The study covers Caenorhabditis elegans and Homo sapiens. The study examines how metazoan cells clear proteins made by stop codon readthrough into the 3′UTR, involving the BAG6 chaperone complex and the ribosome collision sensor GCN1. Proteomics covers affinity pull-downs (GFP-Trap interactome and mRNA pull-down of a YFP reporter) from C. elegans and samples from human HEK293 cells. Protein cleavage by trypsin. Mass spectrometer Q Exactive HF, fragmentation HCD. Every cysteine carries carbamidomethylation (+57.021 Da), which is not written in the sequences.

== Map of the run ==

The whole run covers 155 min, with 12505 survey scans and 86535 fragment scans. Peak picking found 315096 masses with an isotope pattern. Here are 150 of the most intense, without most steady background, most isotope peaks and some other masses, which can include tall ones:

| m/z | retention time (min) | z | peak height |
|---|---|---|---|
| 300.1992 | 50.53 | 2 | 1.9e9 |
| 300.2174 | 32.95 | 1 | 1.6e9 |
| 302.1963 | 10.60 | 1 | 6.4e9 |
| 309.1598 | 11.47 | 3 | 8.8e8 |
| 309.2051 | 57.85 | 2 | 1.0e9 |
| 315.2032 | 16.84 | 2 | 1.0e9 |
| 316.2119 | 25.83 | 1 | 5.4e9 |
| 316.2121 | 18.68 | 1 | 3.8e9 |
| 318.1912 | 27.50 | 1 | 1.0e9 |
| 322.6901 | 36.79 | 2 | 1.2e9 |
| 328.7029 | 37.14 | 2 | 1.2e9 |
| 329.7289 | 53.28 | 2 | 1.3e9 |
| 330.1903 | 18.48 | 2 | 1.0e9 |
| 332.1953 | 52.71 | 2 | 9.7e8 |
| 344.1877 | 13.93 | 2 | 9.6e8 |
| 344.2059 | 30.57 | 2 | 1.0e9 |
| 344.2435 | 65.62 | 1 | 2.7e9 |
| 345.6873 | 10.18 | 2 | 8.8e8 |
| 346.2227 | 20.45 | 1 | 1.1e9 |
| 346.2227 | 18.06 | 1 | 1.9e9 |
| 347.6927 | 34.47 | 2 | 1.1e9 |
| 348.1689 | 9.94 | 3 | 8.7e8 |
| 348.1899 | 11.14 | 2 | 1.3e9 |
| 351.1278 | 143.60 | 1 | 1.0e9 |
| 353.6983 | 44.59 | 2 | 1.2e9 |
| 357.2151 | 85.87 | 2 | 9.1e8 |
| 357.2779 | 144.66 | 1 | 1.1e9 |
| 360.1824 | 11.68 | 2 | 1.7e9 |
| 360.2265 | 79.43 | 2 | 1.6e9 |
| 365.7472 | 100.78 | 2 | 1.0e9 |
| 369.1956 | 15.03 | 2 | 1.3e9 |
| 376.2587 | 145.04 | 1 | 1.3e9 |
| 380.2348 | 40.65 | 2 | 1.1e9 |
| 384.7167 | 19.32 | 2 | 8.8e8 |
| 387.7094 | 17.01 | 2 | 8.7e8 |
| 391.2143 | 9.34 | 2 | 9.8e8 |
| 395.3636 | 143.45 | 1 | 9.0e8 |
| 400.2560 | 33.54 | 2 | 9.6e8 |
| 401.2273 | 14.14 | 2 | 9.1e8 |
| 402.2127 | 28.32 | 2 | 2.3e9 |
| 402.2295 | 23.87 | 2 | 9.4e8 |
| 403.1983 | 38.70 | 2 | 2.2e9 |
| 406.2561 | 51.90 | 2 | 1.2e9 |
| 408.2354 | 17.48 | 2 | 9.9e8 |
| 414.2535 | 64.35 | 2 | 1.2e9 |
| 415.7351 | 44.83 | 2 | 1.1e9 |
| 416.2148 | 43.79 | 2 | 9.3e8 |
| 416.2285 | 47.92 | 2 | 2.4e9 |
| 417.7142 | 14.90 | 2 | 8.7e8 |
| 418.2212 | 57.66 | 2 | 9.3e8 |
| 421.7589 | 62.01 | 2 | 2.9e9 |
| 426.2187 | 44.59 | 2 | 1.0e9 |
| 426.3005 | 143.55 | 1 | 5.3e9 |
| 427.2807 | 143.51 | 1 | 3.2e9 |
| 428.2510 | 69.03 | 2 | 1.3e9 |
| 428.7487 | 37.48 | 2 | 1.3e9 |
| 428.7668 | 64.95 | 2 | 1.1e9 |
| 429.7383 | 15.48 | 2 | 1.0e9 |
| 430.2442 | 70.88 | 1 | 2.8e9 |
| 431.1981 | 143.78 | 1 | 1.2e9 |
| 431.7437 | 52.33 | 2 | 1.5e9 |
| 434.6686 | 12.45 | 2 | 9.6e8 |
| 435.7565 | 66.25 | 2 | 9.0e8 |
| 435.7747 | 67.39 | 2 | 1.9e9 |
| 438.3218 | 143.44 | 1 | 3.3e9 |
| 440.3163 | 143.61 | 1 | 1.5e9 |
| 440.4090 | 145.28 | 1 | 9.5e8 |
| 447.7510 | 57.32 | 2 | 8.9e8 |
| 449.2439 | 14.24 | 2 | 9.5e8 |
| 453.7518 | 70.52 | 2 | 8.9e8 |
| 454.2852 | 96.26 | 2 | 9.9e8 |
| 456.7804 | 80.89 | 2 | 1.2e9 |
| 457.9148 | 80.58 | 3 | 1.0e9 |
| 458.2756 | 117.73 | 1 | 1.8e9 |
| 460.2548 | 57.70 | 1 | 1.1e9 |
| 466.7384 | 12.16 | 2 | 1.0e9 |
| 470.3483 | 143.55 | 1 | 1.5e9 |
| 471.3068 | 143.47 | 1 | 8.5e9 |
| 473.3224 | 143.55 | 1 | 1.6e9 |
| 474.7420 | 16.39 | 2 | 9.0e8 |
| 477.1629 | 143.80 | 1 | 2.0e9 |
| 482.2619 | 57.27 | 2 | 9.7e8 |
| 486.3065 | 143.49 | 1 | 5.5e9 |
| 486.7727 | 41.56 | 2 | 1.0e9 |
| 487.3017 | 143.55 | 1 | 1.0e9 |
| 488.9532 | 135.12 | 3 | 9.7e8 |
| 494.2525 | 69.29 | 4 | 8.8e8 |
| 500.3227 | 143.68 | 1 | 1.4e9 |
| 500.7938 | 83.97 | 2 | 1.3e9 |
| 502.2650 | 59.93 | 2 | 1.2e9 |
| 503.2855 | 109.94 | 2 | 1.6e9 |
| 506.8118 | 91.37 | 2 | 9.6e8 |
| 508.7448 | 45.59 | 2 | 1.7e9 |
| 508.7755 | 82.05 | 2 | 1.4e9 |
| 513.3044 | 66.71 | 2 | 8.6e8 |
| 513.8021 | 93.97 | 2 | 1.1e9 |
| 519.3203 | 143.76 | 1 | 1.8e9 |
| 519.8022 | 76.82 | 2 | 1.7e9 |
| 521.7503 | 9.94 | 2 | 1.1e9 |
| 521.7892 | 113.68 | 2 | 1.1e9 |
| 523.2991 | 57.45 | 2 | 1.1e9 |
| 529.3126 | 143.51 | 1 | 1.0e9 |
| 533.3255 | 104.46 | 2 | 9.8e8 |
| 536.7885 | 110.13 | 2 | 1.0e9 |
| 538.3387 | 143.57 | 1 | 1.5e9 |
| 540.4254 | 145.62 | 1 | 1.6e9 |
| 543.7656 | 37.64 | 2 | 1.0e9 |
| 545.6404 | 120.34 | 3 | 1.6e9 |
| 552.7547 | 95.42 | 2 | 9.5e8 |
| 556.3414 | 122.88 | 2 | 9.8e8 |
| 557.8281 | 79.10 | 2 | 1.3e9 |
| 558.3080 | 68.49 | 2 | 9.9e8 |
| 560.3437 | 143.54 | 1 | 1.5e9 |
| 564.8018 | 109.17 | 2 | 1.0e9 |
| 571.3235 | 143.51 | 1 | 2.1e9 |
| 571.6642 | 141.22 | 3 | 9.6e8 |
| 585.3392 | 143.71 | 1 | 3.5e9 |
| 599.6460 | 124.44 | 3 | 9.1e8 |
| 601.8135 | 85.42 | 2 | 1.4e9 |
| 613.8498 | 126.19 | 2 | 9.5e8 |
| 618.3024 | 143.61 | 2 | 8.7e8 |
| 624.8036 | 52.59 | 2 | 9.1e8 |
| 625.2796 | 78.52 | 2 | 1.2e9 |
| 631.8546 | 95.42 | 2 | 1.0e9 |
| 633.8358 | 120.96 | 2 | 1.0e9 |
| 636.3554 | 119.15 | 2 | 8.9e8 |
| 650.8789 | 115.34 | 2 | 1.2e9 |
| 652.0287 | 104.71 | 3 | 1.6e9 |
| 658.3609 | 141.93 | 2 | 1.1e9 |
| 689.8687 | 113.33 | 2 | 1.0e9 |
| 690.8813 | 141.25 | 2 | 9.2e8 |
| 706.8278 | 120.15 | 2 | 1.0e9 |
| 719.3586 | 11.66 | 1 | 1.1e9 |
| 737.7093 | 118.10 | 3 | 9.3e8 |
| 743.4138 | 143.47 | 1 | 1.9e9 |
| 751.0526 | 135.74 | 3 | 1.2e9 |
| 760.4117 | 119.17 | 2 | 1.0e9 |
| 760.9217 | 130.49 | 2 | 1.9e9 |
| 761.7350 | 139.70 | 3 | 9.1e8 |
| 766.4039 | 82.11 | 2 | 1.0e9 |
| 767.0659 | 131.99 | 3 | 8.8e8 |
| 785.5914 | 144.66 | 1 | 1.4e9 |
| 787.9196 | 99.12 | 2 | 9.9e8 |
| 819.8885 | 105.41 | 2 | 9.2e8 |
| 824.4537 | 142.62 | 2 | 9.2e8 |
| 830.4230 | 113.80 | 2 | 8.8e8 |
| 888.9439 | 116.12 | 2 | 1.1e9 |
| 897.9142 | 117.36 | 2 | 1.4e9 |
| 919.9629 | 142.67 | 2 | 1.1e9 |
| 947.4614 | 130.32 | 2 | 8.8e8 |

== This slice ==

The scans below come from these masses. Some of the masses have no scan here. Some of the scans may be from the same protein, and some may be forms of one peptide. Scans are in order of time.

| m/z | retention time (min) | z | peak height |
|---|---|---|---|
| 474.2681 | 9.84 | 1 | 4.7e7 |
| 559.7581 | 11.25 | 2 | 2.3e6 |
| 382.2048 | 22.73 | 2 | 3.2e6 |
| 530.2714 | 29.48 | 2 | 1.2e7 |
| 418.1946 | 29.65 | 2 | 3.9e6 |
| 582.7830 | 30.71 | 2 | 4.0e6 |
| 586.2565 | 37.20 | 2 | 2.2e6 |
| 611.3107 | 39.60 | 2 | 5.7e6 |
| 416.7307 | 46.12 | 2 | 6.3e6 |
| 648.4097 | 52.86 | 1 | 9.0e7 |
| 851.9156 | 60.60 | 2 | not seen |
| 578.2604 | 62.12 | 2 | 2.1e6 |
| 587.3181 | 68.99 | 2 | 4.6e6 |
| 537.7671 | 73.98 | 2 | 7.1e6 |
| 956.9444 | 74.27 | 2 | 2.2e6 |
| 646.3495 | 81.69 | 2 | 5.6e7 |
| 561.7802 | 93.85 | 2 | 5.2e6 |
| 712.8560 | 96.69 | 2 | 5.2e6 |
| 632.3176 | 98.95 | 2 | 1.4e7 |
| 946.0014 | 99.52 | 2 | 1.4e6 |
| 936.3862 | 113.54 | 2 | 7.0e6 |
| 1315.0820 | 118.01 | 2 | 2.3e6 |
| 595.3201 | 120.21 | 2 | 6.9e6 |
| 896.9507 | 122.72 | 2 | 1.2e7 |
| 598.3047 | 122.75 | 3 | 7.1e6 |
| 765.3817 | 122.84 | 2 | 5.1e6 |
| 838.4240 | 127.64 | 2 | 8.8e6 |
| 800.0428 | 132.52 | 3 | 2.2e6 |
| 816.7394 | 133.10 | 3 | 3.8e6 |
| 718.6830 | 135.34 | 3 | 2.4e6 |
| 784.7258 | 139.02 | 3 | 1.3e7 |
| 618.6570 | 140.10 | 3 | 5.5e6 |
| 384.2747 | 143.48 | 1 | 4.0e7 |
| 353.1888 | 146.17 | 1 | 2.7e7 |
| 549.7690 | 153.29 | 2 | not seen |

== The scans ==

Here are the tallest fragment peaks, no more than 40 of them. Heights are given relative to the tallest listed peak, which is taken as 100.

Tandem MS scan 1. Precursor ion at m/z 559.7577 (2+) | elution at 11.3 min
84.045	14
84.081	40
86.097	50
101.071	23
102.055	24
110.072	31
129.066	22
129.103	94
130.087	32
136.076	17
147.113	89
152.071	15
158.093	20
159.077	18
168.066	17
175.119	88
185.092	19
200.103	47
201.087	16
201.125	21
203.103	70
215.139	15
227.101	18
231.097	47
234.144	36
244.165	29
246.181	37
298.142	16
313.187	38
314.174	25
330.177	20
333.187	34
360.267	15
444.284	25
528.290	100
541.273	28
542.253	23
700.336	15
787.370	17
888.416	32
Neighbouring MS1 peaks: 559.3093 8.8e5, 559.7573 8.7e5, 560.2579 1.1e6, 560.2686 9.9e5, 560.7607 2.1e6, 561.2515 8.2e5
Matched peaks:
y1 +R 175.119
y5 528.290
y7 +GD 700.336
y8 +S 787.370
y9 +T 888.416
b2 +TE 231.097
y1-NH3 158.093
a2 203.103
Imm-E-H2O 84.045
Imm-E 102.055
Peptide: TETSGDPNAAR
Posterior probability: 99%
From: Putative transcription factor egl-18 (egl-18, G5EGF4)

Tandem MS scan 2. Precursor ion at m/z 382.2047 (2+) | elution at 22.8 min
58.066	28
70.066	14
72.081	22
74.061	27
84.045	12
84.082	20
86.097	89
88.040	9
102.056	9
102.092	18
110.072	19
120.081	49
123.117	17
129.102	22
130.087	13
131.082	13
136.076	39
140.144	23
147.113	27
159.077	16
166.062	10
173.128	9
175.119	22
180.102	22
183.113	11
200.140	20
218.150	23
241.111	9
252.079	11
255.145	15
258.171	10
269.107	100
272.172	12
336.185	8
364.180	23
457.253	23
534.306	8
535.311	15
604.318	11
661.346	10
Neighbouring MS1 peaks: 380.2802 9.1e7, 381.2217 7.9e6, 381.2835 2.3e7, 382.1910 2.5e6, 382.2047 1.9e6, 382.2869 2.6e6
Matched peaks:
y1 +R 175.119
y2 +P 272.172
y4 +GQ 457.253
y5 +F 604.318
y6 +G 661.346
b2 +TG 159.077
y2-NH3 255.145
a1 74.061
a2 131.082
Imm-P 70.066
Imm-Q-NH3 84.045
Imm-F 120.081
Peptide: TGFGQPR isolated at M+1
Posterior probability: 85%

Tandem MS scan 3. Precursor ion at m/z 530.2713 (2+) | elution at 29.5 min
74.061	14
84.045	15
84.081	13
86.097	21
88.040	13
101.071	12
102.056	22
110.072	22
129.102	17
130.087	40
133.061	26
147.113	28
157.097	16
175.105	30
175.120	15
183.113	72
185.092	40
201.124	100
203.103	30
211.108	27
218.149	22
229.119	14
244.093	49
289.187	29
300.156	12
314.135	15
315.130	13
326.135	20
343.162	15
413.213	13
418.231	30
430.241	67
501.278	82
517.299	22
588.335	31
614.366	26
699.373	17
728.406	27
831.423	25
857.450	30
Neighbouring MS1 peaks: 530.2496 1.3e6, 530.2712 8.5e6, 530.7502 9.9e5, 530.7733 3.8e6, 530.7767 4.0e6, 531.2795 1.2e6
Matched peaks:
y1 +K 147.113
y2 +A 218.149
y3 +A 289.187
y4 +E 418.231
y5 +V 517.299
y6 +A 588.335
y8 +DQ 831.423
b2 +EV 229.119
y1-H2O 129.102
y1-NH3 130.087
y7-NH3 699.373
b2-H2O 211.108
b3-H2O 326.135
a1 102.056
a2 201.124
internal AVE 300.156
internal DQA 315.130
internal VDQ 343.162
Imm-E-H2O 84.045
Imm-K-NH3 84.081
Imm-D 88.040
Imm-Q 101.071
Peptide: EVDQAVEAAK
Posterior probability: 99%
From: Aldehyde dehydrogenase domain-containing protein (alh-10, Q18822)

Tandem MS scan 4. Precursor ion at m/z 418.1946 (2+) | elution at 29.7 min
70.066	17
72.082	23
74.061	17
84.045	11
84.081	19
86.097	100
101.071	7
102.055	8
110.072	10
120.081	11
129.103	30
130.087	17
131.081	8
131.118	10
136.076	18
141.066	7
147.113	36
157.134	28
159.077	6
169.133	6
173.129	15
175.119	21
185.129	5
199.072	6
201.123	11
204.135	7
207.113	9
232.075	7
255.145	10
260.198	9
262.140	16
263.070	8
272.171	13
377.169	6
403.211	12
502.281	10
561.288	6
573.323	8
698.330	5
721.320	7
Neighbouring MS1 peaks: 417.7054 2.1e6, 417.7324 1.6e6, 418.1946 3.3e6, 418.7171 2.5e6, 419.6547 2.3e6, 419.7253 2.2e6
Matched peaks:
y1 +R 175.119
y2 +P 272.171
y3 +M 403.211
y4 +V 502.281
y5 +A 573.323
b2 +M[+15.9949]D 263.070
y2-NH3 255.145
b2-CH4SO 199.072
Imm-P 70.066
Imm-V 72.082
Peptide: M[+15.9949]DAVMPR
Posterior probability: 99%
From: SHSP domain-containing protein (hsp-43, H2KYS1)

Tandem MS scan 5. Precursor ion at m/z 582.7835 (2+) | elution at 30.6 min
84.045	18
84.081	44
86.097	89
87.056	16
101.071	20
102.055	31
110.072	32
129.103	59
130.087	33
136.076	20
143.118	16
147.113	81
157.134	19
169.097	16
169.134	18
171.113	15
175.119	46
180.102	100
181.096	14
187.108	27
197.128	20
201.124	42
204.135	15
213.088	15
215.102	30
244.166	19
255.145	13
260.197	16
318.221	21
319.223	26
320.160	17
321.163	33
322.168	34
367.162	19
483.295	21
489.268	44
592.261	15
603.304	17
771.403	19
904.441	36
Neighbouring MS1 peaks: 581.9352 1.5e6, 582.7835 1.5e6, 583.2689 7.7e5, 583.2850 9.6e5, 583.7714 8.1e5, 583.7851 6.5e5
Matched peaks:
y1 +K 147.113
y2 +G 204.135
y5 +PST 489.268
y6 +N 603.304
y9 +DSV 904.441
y1-H2O 129.103
y1-NH3 130.087
y2-NH3 187.108
y8-H2O 771.403
b2-CH4SO 197.128
Imm-K-NH3 84.081
Imm-L/I 86.097
Imm-N 87.056
Peptide: LM[+15.9949]DSVNPSTGK
Posterior probability: 99%
From: Aldehyde dehydrogenase domain-containing protein (alh-10, Q18822)

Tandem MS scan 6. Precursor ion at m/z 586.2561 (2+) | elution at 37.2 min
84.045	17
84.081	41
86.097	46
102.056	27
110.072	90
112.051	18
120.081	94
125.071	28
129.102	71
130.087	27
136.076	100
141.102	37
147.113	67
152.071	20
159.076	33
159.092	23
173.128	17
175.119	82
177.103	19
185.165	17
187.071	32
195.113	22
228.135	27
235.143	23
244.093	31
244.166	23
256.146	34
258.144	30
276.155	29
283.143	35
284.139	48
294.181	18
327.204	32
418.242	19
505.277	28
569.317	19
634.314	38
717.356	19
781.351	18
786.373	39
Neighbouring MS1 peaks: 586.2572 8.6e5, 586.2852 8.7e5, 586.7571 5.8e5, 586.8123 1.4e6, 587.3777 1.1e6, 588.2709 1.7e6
Matched peaks:
y1 +R 175.119
y4 +AAT 418.242
y5 +S 505.277
y6 +E 634.314
y7 +M[+15.9949] 781.351
b2 +DA 187.071
b3 +G 244.093
y7-CH4SO 717.356
a2 159.076
Imm-E-H2O 84.045
Imm-E 102.056
Imm-F 120.081
Peptide: DAGFM[+15.9949]ESAATR
Posterior probability: 99%
From: DEAD-box ATP-dependent RNA helicase rde-12 (rde-12, P90897)

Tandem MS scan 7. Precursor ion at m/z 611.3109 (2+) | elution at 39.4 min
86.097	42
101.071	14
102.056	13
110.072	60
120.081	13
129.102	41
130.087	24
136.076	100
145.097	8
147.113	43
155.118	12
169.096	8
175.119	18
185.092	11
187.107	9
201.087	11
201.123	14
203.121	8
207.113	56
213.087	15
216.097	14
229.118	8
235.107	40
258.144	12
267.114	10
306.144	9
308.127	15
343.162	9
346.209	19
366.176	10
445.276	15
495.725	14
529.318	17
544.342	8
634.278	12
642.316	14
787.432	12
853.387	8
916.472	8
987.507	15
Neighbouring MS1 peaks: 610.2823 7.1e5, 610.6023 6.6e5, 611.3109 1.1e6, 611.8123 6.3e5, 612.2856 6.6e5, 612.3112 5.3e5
Matched peaks:
y1 +K 147.113
y3 +AQ 346.209
y4 +V 445.276
y5 +V 544.342
y7 +NE 787.432
y8 +E 916.472
y9 +A 987.507
b2 +YA 235.107
b3 +A 306.144
y1-H2O 129.102
y1-NH3 130.087
y2-NH3 258.144
a2 207.113
internal AE 201.087
internal EV-CO 201.123
internal EV 229.118
internal NEV 343.162
Imm-Q 101.071
Imm-E 102.056
Imm-Y 136.076
Peptide: YAAENEVVAQK
Posterior probability: 99%
From: Uncharacterized protein F54F2.9 (F54F2.9, P34454)

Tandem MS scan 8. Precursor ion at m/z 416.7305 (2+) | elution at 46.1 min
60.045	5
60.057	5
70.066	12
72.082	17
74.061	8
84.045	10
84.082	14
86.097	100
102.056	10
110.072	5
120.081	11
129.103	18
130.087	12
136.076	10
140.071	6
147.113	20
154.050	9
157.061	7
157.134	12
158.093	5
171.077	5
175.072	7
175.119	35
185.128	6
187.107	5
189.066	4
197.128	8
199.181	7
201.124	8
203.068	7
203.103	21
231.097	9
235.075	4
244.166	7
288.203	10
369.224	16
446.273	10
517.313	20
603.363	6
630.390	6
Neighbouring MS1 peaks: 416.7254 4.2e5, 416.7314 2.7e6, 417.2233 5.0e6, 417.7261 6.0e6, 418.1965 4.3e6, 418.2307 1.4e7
Matched peaks:
y1 +R 175.119
y4 +SIA 446.273
y5 +A 517.313
y6 +I 630.390
b2 +SD 203.068
y1-NH3 158.093
a1 60.045
a2 175.072
Imm-L/I 86.097
Peptide: SDIASIAR
Posterior probability: 98%
From: Aldehyde dehydrogenase domain-containing protein (alh-10, Q18822)

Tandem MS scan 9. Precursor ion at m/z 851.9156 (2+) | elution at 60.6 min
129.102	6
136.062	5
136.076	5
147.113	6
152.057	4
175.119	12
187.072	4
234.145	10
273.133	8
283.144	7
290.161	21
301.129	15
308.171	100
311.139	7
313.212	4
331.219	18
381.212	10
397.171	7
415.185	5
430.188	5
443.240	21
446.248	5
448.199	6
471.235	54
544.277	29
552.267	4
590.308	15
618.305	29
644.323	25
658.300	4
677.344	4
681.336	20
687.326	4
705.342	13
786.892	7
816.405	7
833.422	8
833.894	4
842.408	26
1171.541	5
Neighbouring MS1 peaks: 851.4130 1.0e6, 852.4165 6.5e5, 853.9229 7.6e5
Matched peaks:
y1 +R 175.119
y2 +R 331.219
y3 +D 446.248
y11++ 644.323
y14++ +GID 786.892
b2 +EG 187.072
b4 +ID 415.185
y2-H2O 313.212
y5-NH3 658.300
y10-NH3 1171.541
b4-H2O 397.171
p-H2O++ 842.408
Peptide: EGIDVNSNVVNDDRR isolated at M+1
Posterior probability: 90%
From: SHSP domain-containing protein (hsp-43, H2KYS1)

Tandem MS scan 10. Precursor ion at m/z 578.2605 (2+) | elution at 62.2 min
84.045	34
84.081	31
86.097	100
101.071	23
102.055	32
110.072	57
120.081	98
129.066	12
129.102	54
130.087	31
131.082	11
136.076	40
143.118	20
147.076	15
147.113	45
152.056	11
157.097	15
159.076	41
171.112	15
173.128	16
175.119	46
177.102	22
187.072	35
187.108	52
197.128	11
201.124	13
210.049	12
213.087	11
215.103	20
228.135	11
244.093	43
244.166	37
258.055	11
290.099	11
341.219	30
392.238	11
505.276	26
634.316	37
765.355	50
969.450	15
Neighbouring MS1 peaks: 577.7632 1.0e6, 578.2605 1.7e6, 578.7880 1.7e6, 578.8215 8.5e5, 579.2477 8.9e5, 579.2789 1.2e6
Compared with scan 6, this peptide measures about 15.99 Da lighter. Recurring here: that scan's b2, b3, y1, y5 and y6. Moved by the same mass: that scan's y7 to 765.355.
Matched peaks:
y1 +R 175.119
y5 505.276
y6 +E 634.316
y7 +M 765.355
y9 +GF 969.450
b2 +DA 187.072
b3 +G 244.093
a2 159.076
Imm-E-H2O 84.045
Imm-E 102.055
Imm-F 120.081
Peptide: DAGFMESAATR
Posterior probability: 99%
From: DEAD-box ATP-dependent RNA helicase rde-12 (rde-12, P90897)

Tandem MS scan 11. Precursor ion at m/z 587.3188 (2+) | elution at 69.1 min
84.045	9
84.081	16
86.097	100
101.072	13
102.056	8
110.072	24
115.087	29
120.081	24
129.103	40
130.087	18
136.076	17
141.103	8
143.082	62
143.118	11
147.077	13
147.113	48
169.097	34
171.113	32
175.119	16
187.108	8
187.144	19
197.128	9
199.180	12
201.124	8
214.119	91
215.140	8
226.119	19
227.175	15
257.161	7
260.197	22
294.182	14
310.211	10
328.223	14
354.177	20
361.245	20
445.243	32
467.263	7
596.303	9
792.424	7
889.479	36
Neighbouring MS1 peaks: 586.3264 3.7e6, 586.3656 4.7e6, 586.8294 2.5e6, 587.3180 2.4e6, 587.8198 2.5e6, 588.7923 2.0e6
Matched peaks:
y1 +K 147.113
y2 +F 294.182
y6 792.424
y7 +P 889.479
y7++ 445.243
b2 +AA 143.082
b3 +A 214.119
y1-H2O 129.103
y1-NH3 130.087
a2 115.087
internal AP-CO 141.103
internal AP 169.097
internal PQ 226.119
internal PQQ 354.177
internal PQQL 467.263
internal PQQLE 596.303
Imm-E-H2O 84.045
Imm-K-NH3 84.081
Imm-L/I 86.097
Imm-Q 101.072
Imm-E 102.056
Imm-F 120.081
Peptide: AAAAPQQLEFK
Posterior probability: 99%
From: Uncharacterized protein F54F2.9 (F54F2.9, P34454)

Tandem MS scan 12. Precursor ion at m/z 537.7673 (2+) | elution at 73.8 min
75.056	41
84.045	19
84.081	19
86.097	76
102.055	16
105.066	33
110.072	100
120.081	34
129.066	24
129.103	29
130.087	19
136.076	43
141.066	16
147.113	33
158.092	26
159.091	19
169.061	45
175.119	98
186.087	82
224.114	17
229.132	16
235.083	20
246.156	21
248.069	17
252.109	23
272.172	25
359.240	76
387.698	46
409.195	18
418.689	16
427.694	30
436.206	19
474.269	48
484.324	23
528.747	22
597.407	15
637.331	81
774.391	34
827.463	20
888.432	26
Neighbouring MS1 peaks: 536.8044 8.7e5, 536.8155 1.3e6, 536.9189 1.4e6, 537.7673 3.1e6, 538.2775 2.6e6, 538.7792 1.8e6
Matched peaks:
y1 +R 175.119
y2 +P 272.172
y4 +VI 484.324
y5 +I 597.407
y7 +DD 827.463
b2 +SC 248.069
y1-NH3 158.092
Imm-L/I 86.097
Peptide: SCDDIVIPR
Posterior probability: 99%
From: Major facilitator superfamily domain-containing protein 12 (mfsd-12, Q19498)

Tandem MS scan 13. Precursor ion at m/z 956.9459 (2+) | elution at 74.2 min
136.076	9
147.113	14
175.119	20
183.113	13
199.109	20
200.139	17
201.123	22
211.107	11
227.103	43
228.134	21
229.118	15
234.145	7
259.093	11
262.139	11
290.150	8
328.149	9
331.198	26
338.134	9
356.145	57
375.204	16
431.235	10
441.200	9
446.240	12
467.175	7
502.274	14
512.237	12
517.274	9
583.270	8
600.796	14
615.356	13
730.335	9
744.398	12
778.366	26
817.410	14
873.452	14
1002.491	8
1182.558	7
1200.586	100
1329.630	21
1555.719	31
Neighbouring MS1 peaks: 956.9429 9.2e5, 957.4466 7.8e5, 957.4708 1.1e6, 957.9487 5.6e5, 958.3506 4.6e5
Matched peaks:
y1 +R 175.119
y3 +QQ 431.235
y4 +A 502.274
y5 +L 615.356
y6 +E 744.398
y7 +E 873.452
y8 +E 1002.491
y10 +PT 1200.586
y10++ 600.796
y11 +E 1329.630
y13 +PE 1555.719
y13++ 778.366
b2 +EV 229.118
y10-H2O 1182.558
b2-H2O 211.107
a2 201.123
internal PT 199.109
internal EP 227.103
internal EE 259.093
internal EPT 328.149
internal EPE-H2O 338.134
internal EPE 356.145
Peptide: EVEPEEPTEEELAQQR
Posterior probability: 99%
From: Uncharacterized protein F54F2.9 (F54F2.9, P34454)

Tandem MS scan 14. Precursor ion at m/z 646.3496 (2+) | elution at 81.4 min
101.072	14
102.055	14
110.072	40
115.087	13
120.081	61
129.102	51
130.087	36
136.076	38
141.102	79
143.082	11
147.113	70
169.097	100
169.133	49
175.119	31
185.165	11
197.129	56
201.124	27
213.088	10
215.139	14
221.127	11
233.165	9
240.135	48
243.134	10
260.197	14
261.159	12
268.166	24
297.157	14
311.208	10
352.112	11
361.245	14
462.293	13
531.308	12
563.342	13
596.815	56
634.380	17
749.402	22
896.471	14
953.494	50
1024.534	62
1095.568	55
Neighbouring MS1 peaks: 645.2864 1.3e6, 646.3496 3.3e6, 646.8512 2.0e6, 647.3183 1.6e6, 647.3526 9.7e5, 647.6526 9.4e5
Matched peaks: -
Peptide: none found

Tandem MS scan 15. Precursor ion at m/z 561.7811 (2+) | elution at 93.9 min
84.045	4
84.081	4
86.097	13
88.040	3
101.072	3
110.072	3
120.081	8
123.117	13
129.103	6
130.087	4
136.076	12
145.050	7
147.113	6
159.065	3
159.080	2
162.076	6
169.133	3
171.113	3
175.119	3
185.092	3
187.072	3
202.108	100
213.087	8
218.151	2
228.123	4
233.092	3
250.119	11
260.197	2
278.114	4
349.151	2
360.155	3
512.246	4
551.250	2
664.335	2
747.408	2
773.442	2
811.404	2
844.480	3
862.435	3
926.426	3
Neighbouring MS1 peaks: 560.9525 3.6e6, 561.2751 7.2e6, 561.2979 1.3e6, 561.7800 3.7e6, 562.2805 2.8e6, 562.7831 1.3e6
Matched peaks:
y1 +K 147.113
y2 +A 218.151
y5 +DAM[+15.9949] 551.250
y6 +L 664.335
y7 +F 811.404
y8 +D 926.426
y9++ +P 512.246
y1-H2O 129.103
y1-NH3 130.087
y7-CH4SO 747.408
y8-CH4SO 862.435
a2 169.133
Imm-K-NH3 84.081
Imm-L/I 86.097
Imm-D 88.040
Imm-F 120.081
Peptide: VPDFLDAM[+15.9949]AK
Posterior probability: 99%
From: DEAD-box ATP-dependent RNA helicase rde-12 (rde-12, P90897)

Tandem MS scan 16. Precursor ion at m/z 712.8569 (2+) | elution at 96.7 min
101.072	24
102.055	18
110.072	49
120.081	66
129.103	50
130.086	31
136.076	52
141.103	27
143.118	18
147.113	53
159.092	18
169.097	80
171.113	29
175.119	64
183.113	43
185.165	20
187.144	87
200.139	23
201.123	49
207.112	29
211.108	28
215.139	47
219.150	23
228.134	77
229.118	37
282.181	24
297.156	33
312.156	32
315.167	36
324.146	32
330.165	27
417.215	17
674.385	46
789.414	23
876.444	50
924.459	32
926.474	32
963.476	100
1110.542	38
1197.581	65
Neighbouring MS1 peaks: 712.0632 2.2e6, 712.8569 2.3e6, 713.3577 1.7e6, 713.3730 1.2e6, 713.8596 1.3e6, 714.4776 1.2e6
Matched peaks:
y1 +R 175.119
y6 674.385
y7 +D 789.414
y8 +S 876.444
y9 +S 963.476
y10 +F 1110.542
y11 +S 1197.581
b2 +LN 228.134
b3 +S 315.167
b2-NH3 211.108
b3-H2O 297.156
a2 200.139
internal SEL-H2O 312.156
internal SEL 330.165
Imm-E 102.055
Imm-F 120.081
Peptide: LNSFSSDASELVR
Posterior probability: 99%
From: Major facilitator superfamily domain-containing protein 12 (mfsd-12, Q19498)

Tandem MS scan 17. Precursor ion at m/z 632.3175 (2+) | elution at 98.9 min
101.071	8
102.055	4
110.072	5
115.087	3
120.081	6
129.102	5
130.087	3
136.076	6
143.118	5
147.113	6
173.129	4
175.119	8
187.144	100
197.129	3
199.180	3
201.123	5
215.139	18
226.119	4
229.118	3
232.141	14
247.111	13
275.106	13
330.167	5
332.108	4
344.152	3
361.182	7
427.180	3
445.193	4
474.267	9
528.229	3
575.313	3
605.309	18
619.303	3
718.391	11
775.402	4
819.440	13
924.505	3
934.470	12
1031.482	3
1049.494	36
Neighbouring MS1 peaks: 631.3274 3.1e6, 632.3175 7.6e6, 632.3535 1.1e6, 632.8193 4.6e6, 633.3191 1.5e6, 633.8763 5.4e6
Matched peaks:
y1 +R 175.119
y2 +G 232.141
y3 +E 361.182
y4 +I 474.267
y5 +M 605.309
y6 +L 718.391
y7 +T 819.440
y8 +D 934.470
y9 +D 1049.494
b2 +TL 215.139
b3 +D 330.167
b4 +D 445.193
y9-H2O 1031.482
b2-H2O 197.129
b4-H2O 427.180
b5-H2O 528.229
a2 187.144
internal LD-CO 201.123
internal LD 229.118
internal DDT 332.108
Imm-E 102.055
Peptide: TLDDTLMIEGR
Posterior probability: 99%
From: SHSP domain-containing protein (hsp-43, H2KYS1)

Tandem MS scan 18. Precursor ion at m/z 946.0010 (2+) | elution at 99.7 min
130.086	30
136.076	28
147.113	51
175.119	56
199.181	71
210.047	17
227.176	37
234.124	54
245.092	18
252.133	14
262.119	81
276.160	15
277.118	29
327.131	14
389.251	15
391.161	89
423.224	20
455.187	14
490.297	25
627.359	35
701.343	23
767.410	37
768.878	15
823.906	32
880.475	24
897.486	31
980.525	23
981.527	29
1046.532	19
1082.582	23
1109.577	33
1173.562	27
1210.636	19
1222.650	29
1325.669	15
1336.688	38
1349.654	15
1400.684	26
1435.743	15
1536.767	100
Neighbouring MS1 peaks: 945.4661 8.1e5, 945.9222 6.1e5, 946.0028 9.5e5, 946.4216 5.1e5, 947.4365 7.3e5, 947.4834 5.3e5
Matched peaks:
y1 +R 175.119
y7 767.410
y8 +L 880.475
y9 +T 981.527
y10 +T 1082.582
y11 +Q 1210.636
y12 +D 1325.669
y14 +PN 1536.767
y14++ 768.878
b2 +II 227.176
y15-H2O++ 823.906
a2 199.181
internal PND 327.131
internal QPND 455.187
Imm-Y 136.076
Peptide: IIQPNDQTTLGSTAIYR
Posterior probability: 99%
From: Ku domain-containing protein (cku-70, Q9U2D2)

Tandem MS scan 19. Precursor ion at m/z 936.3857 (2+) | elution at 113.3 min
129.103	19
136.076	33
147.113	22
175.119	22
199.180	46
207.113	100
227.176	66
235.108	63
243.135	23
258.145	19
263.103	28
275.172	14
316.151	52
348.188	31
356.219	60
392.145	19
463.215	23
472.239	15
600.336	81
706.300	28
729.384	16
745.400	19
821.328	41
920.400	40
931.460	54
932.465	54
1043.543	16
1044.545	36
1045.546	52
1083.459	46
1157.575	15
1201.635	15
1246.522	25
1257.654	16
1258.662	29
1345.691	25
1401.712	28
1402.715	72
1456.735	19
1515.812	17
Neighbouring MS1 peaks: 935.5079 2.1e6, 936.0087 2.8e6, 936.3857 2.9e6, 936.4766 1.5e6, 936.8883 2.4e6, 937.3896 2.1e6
Matched peaks:
y1 +K 147.113
y4 +GSG 348.188
y5 +D 463.215
y7 +NE 706.300
y8 +D 821.328
y9 +V 920.400
y10 +Y 1083.459
y11 +Y 1246.522
b2 +SF 235.108
y1-H2O 129.103
a2 207.113
internal FDE 392.145
Imm-Y 136.076
Peptide: SFFDEYYVDNEDGSGK
Posterior probability: 99%
From: DNA replication licensing factor MCM7 (mcm-7, O16297)
Further peaks fit a co-eluting peptide: ILEIGSGGVIGESVQQQR (2+), giving y1 175.119, b2 227.176, b3 356.219, y6 745.400, y8 931.460, y9 1044.545, y12 1257.654, y14 1401.712

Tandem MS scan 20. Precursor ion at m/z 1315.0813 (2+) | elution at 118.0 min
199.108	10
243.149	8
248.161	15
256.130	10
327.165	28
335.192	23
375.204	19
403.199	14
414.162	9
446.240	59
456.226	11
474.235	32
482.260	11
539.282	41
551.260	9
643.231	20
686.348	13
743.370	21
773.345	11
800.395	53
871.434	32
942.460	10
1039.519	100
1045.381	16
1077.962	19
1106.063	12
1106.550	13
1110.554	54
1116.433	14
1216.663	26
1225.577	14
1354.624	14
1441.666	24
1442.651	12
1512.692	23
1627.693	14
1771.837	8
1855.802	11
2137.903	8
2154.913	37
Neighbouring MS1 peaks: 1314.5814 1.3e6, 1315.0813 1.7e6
Matched peaks:
y2 +TK 248.161
y3 +S 335.192
y4 +F 482.260
y5 +G 539.282
y6 +F 686.348
y7 +G 743.370
y8 +G 800.395
y9 +A 871.434
y10 +A 942.460
y11 +P 1039.519
y12 +A 1110.554
y13 +D 1225.577
y14 +E 1354.624
y15 +S 1441.666
y16 +A 1512.692
y19 +NND 1855.802
y22 +PSD 2154.913
y22++ 1077.962
b4 327.165
b5 +F 474.235
b8 +PSD 773.345
y22-NH3 2137.903
b5-H2O 456.226
a5 446.240
internal PT 199.108
internal PTG 256.130
internal PTGF 403.199
internal PSDN 414.162
internal PSDNND 643.231
Peptide: APTGFPSDNNDASEDAPAAGGFGFSTK isolated at M+1
Posterior probability: 99%
From: DEAD-box ATP-dependent RNA helicase rde-12 (rde-12, P90897)

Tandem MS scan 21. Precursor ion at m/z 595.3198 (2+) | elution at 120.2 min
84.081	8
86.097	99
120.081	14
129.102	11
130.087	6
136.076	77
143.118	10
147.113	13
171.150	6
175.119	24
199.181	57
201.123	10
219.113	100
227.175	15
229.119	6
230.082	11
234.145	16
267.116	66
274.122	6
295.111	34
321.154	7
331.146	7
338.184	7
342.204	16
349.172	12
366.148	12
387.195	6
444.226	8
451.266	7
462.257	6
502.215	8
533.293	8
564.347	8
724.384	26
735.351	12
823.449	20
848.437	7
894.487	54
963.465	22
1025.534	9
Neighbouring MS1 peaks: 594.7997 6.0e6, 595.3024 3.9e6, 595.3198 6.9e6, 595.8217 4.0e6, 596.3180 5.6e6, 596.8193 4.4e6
Matched peaks:
y1 +K 147.113
y2 +S 234.145
y3 +D 349.172
y4 +L 462.257
y5 +A 533.293
y7 +SD 735.351
y8 +L 848.437
y9 +D 963.465
b2 +LL 227.175
b3 +D 342.204
y1-H2O 129.102
y1-NH3 130.087
b8-H2O 823.449
a2 199.181
Imm-K-NH3 84.081
Imm-L/I 86.097
Peptide: LLDLSDALDSK
Posterior probability: 99%
From: PA14 domain-containing protein (CELE_F13B6.3, O44483)
Further peaks fit a co-eluting peptide: YMAVCLLYR (2+), giving y1 175.119, b2 295.111, y2 338.184, b3 366.148, y3 451.266, y5 724.384, y7 894.487, y8 1025.534

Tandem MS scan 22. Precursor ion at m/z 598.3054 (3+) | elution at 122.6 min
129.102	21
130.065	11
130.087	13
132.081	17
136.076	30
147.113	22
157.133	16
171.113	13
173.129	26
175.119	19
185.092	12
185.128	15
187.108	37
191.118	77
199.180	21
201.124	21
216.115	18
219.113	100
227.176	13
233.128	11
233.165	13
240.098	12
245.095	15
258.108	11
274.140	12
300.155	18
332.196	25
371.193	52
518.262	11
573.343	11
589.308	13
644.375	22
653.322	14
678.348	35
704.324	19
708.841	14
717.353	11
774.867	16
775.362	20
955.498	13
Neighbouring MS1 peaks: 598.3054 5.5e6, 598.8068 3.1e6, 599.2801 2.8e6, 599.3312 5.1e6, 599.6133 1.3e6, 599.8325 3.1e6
Matched peaks:
y1 +R 175.119
y5 573.343
y6 +A 644.375
b2 +EQ 258.108
b2-H2O 240.098
Peptide: EQVPM[+15.9949]FQSSVAVDLAR
Posterior probability: 90%
From: 2-hydroxyacyl-CoA lyase 2 (T26C12.1, O61856)

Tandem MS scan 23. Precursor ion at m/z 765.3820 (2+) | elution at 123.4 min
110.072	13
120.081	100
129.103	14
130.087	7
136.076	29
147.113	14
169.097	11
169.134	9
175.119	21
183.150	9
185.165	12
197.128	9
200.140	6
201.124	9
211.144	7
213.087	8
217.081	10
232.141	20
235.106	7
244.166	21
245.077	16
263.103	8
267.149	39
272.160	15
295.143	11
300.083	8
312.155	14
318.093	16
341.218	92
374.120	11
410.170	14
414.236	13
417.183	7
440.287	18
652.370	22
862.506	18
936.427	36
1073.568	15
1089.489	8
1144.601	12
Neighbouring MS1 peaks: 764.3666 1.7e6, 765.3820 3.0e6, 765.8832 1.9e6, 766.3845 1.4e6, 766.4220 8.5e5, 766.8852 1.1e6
Matched peaks:
y1 +K 147.113
y2 +P 244.166
y3 +P 341.218
y4 +V 440.287
y6 +PD 652.370
y8 +PI 862.506
b2 +FF 295.143
b3 +D 410.170
y1-H2O 129.103
y1-NH3 130.087
a2 267.149
internal VP-CO 169.134
internal PI-CO 183.150
internal VP 197.128
internal PI 211.144
internal PD 213.087
internal DE-CO 217.081
internal FD-CO 235.106
internal DE 245.077
internal FD 263.103
internal PDV 312.155
internal DEE 374.120
Imm-F 120.081
Peptide: FFDEEPIPDVPPK
Posterior probability: 99%
From: Enoyl reductase (ER) domain-containing protein (CELE_ZK829.7, Q23624)

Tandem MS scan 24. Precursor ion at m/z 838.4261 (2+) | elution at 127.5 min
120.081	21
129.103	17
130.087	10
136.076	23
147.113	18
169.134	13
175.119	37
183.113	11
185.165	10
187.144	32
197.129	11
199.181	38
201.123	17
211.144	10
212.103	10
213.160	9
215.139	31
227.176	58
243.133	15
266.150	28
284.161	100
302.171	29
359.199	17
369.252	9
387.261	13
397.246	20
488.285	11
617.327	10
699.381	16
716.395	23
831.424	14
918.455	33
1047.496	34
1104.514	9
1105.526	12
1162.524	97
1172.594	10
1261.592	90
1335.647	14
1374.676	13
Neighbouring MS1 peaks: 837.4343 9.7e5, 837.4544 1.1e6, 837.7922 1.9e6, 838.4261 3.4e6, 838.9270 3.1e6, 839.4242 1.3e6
Matched peaks:
y1 +R 175.119
y4 +EAL 488.285
y5 +E 617.327
y6 +V 716.395
y7 +D 831.424
y8 +S 918.455
y9 +E 1047.496
y10 +D 1162.524
y11 +V 1261.592
y12 +I 1374.676
b2 +LS 201.123
b3 +T 302.171
b2-H2O 183.113
b3-H2O 284.161
b4-H2O 397.246
internal IV-CO 185.165
internal TI-CO 187.144
internal TI-H2O 197.129
internal IV 213.160
internal TI 215.139
Peptide: LSTIVDESDVEEALR
Posterior probability: 99%
From: DNA replication licensing factor MCM7 (mcm-7, O16297)

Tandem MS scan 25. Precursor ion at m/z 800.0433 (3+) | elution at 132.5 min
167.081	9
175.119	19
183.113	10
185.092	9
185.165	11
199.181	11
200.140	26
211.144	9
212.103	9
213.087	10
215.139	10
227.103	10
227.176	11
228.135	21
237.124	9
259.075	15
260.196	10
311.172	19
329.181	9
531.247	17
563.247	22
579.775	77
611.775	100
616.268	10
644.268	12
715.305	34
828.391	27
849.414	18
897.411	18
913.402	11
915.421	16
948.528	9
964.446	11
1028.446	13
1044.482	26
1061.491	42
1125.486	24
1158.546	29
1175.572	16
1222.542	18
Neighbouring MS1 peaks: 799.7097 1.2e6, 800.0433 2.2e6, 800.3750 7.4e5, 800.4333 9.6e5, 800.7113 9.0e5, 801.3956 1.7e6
Matched peaks:
y1 +R 175.119
y7 913.402
y8 +D 1028.446
y9 +P 1125.486
y9++ 563.247
y10 +P 1222.542
y10++ 611.775
b5 644.268
b6 +A 715.305
b7 +I 828.391
b8 +S 915.421
b10 +FI 1175.572
y7-CH4SO 849.414
y9-CH4SO 1061.491
y9-CH4SO++ 531.247
y10-CH4SO 1158.546
y10-CH4SO++ 579.775
b8-H2O 897.411
b9-H2O 1044.482
internal PD-CO 185.092
internal IP 211.144
internal PD 213.087
Peptide: FETEHAISFIPPDGEYELM[+15.9949]R isolated at M+1
Posterior probability: 90%
From: AP-2 complex subunit mu (dpy-23, P35603)

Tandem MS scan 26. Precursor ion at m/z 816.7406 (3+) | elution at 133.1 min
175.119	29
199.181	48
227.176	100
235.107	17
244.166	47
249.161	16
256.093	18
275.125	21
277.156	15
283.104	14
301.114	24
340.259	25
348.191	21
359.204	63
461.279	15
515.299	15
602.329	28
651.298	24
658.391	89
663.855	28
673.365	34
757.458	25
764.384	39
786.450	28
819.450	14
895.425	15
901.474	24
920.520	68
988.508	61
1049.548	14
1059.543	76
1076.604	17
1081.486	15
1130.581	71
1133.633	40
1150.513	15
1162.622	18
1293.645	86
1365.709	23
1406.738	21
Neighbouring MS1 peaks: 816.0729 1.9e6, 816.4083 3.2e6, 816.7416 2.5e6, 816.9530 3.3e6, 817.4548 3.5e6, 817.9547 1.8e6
Matched peaks:
y2 +PK 244.166
y12++ 663.855
b3 +ENG 301.114
b3-H2O 283.104
Peptide: ENGLCVSFVDPQSDRDSLLAPK isolated at M+1
Posterior probability: 60%
From: DEAD-box ATP-dependent RNA helicase rde-12 (rde-12, P90897), if the peptide is right

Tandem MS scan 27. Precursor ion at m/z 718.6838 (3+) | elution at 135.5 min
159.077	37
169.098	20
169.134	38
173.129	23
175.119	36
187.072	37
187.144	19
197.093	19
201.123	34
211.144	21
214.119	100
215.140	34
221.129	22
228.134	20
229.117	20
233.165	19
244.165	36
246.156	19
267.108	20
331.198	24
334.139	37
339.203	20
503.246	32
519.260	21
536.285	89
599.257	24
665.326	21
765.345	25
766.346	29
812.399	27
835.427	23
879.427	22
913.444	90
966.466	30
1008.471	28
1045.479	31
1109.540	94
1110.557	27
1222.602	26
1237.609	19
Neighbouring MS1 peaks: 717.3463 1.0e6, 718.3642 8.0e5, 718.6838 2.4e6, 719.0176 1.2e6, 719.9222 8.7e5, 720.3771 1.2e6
Matched peaks:
y1 +R 175.119
y4 +PTY 536.285
y5 +E 665.326
y6 +F 812.399
y7 +T 913.444
y10 +QPV 1237.609
b2 +DA 187.072
b3 +F 334.139
b9 1045.479
y4-NH3 519.260
a2 159.077
Peptide: DAFIGFHEQPVTFEPTYR
Posterior probability: 99%
From: Inositol polyphosphate 5-phosphatase (inpp-5K, P34370)

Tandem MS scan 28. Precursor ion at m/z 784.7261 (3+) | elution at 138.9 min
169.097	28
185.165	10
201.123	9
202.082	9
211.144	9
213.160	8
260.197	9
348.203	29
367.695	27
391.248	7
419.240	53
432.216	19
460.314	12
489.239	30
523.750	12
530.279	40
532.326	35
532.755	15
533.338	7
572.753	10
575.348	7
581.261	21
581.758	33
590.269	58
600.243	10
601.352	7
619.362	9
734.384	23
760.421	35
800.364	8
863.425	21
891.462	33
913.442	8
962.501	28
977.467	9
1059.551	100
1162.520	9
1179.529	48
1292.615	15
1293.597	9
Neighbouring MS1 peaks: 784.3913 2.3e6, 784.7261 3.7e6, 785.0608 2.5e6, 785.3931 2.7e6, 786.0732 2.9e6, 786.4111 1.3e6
Matched peaks: -
Peptide: no confident match

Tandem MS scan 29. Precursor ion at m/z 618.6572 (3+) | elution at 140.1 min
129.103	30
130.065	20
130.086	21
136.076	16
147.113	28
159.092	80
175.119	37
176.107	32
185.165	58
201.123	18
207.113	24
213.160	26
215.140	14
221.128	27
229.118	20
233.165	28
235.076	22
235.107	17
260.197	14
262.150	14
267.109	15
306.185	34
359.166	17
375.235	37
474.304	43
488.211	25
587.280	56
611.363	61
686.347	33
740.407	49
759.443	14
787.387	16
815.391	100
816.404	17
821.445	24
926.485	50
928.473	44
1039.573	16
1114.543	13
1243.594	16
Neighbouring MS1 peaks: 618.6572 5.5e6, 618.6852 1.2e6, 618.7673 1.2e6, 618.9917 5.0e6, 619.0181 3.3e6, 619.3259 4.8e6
Matched peaks:
y1 +R 175.119
y2 +S 262.150
y3 +I 375.235
y4 +V 474.304
y5 +H 611.363
y5++ 306.185
y6 +E 740.407
y7 +W 926.485
y8 +I 1039.573
b3 +RSD 359.166
b4 +E 488.211
b5 +V 587.280
b6 +V 686.347
b7 +E 815.391
b8 +I 928.473
b10 +WE 1243.594
internal VI-CO 185.165
internal IS 201.123
internal VI 213.160
internal EV 229.118
internal EH 267.109
Imm-W 159.092
Peptide: RSDEVVEIWEHVISR
Posterior probability: 99%
From: ER membrane protein complex subunit 2 (emc-2, O76630)

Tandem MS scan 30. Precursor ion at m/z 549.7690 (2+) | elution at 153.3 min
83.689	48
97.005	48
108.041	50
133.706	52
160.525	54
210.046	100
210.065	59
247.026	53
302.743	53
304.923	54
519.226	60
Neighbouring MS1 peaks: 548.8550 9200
Matched peaks:
b4 519.226
Peptide: [-17.0265]-QM[+15.9949]FLIYER
Posterior probability: 60%
From: Pre-mRNA-splicing factor SYF1 (syf-1, P91175), if the peptide is right

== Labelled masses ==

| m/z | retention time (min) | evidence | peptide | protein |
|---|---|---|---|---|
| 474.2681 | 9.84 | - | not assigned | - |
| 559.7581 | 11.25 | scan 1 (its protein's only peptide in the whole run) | TETSGDPNAAR | egl-18 (rests on one peptide) |
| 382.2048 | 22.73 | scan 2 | TGFGQPR isolated at M+1 | - |
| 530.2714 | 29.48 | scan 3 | EVDQAVEAAK | alh-10 |
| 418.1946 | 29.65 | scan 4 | M[+15.9949]DAVMPR | hsp-43 |
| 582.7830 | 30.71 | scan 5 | LM[+15.9949]DSVNPSTGK | alh-10 |
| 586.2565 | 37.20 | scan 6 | DAGFM[+15.9949]ESAATR | rde-12 |
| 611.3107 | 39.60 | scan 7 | YAAENEVVAQK | F54F2.9 |
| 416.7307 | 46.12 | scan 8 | SDIASIAR | alh-10 |
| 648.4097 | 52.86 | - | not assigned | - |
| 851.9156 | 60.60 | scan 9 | EGIDVNSNVVNDDRR isolated at M+1 | hsp-43 |
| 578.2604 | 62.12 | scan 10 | DAGFMESAATR | rde-12 |
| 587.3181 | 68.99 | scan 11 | AAAAPQQLEFK | F54F2.9 |
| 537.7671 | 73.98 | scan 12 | SCDDIVIPR | mfsd-12 |
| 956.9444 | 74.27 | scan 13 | EVEPEEPTEEELAQQR | F54F2.9 |
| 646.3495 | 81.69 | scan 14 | not assigned | - |
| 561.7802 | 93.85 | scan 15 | VPDFLDAM[+15.9949]AK | rde-12 |
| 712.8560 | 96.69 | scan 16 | LNSFSSDASELVR | mfsd-12 |
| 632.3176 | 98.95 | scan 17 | TLDDTLMIEGR | hsp-43 |
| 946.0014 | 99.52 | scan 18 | IIQPNDQTTLGSTAIYR | cku-70 |
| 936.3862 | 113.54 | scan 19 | SFFDEYYVDNEDGSGK | mcm-7 |
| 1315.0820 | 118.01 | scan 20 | APTGFPSDNNDASEDAPAAGGFGFSTK isolated at M+1 | rde-12 |
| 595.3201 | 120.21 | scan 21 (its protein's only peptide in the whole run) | LLDLSDALDSK | PA14 domain-containing protein (O44483) (rests on one peptide) |
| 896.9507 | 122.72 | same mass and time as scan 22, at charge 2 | EQVPM[+15.9949]FQSSVAVDLAR | T26C12.1 |
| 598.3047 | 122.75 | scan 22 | EQVPM[+15.9949]FQSSVAVDLAR | T26C12.1 |
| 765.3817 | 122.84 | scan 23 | FFDEEPIPDVPPK | Enoyl reductase (ER) domain-containing protein (Q23624) |
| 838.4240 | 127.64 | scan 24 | LSTIVDESDVEEALR | mcm-7 |
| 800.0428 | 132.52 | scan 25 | FETEHAISFIPPDGEYELM[+15.9949]R isolated at M+1 | dpy-23 |
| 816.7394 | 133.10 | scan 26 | ENGLCVSFVDPQSDRDSLLAPK isolated at M+1 (uncertain) | rde-12, if the peptide is right |
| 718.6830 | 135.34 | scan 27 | DAFIGFHEQPVTFEPTYR | inpp-5K |
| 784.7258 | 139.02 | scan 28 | not assigned | - |
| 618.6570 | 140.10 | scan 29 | RSDEVVEIWEHVISR | emc-2 |
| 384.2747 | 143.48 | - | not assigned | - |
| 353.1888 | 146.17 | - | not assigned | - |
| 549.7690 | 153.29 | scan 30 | [-17.0265]-QM[+15.9949]FLIYER (uncertain) | syf-1, if the peptide is right |

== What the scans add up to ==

- Scans 3, 5 and 8: 3 peptides of Aldehyde dehydrogenase domain-containing protein (alh-10, Q18822). These scans cover residues 42-52, 64-73 and 289-296 of its 506 residues.
- Scans 4, 9 and 17: 3 peptides of SHSP domain-containing protein (hsp-43, H2KYS1). These scans cover residues 61-67, 99-113 and 132-142 of its 368 residues.
- Scans 6, 10, 15 and 20: 3 peptides of DEAD-box ATP-dependent RNA helicase rde-12 (rde-12, P90897). These scans cover residues 562-572, 784-793 and 891-917 of its 959 residues. Scan 26 may belong here too.
- Scans 7, 11 and 13: 3 peptides of Uncharacterized protein F54F2.9 (F54F2.9, P34454). These scans cover residues 215-230, 235-245 and 266-276 of its 414 residues.
- Scans 12 and 16: 2 peptides of Major facilitator superfamily domain-containing protein 12 (mfsd-12, Q19498). These scans cover residues 15-23 and 257-269 of its 501 residues.
- Scans 19 and 24: 2 peptides of DNA replication licensing factor MCM7 (mcm-7, O16297). These scans cover residues 19-34 and 631-645 of its 730 residues.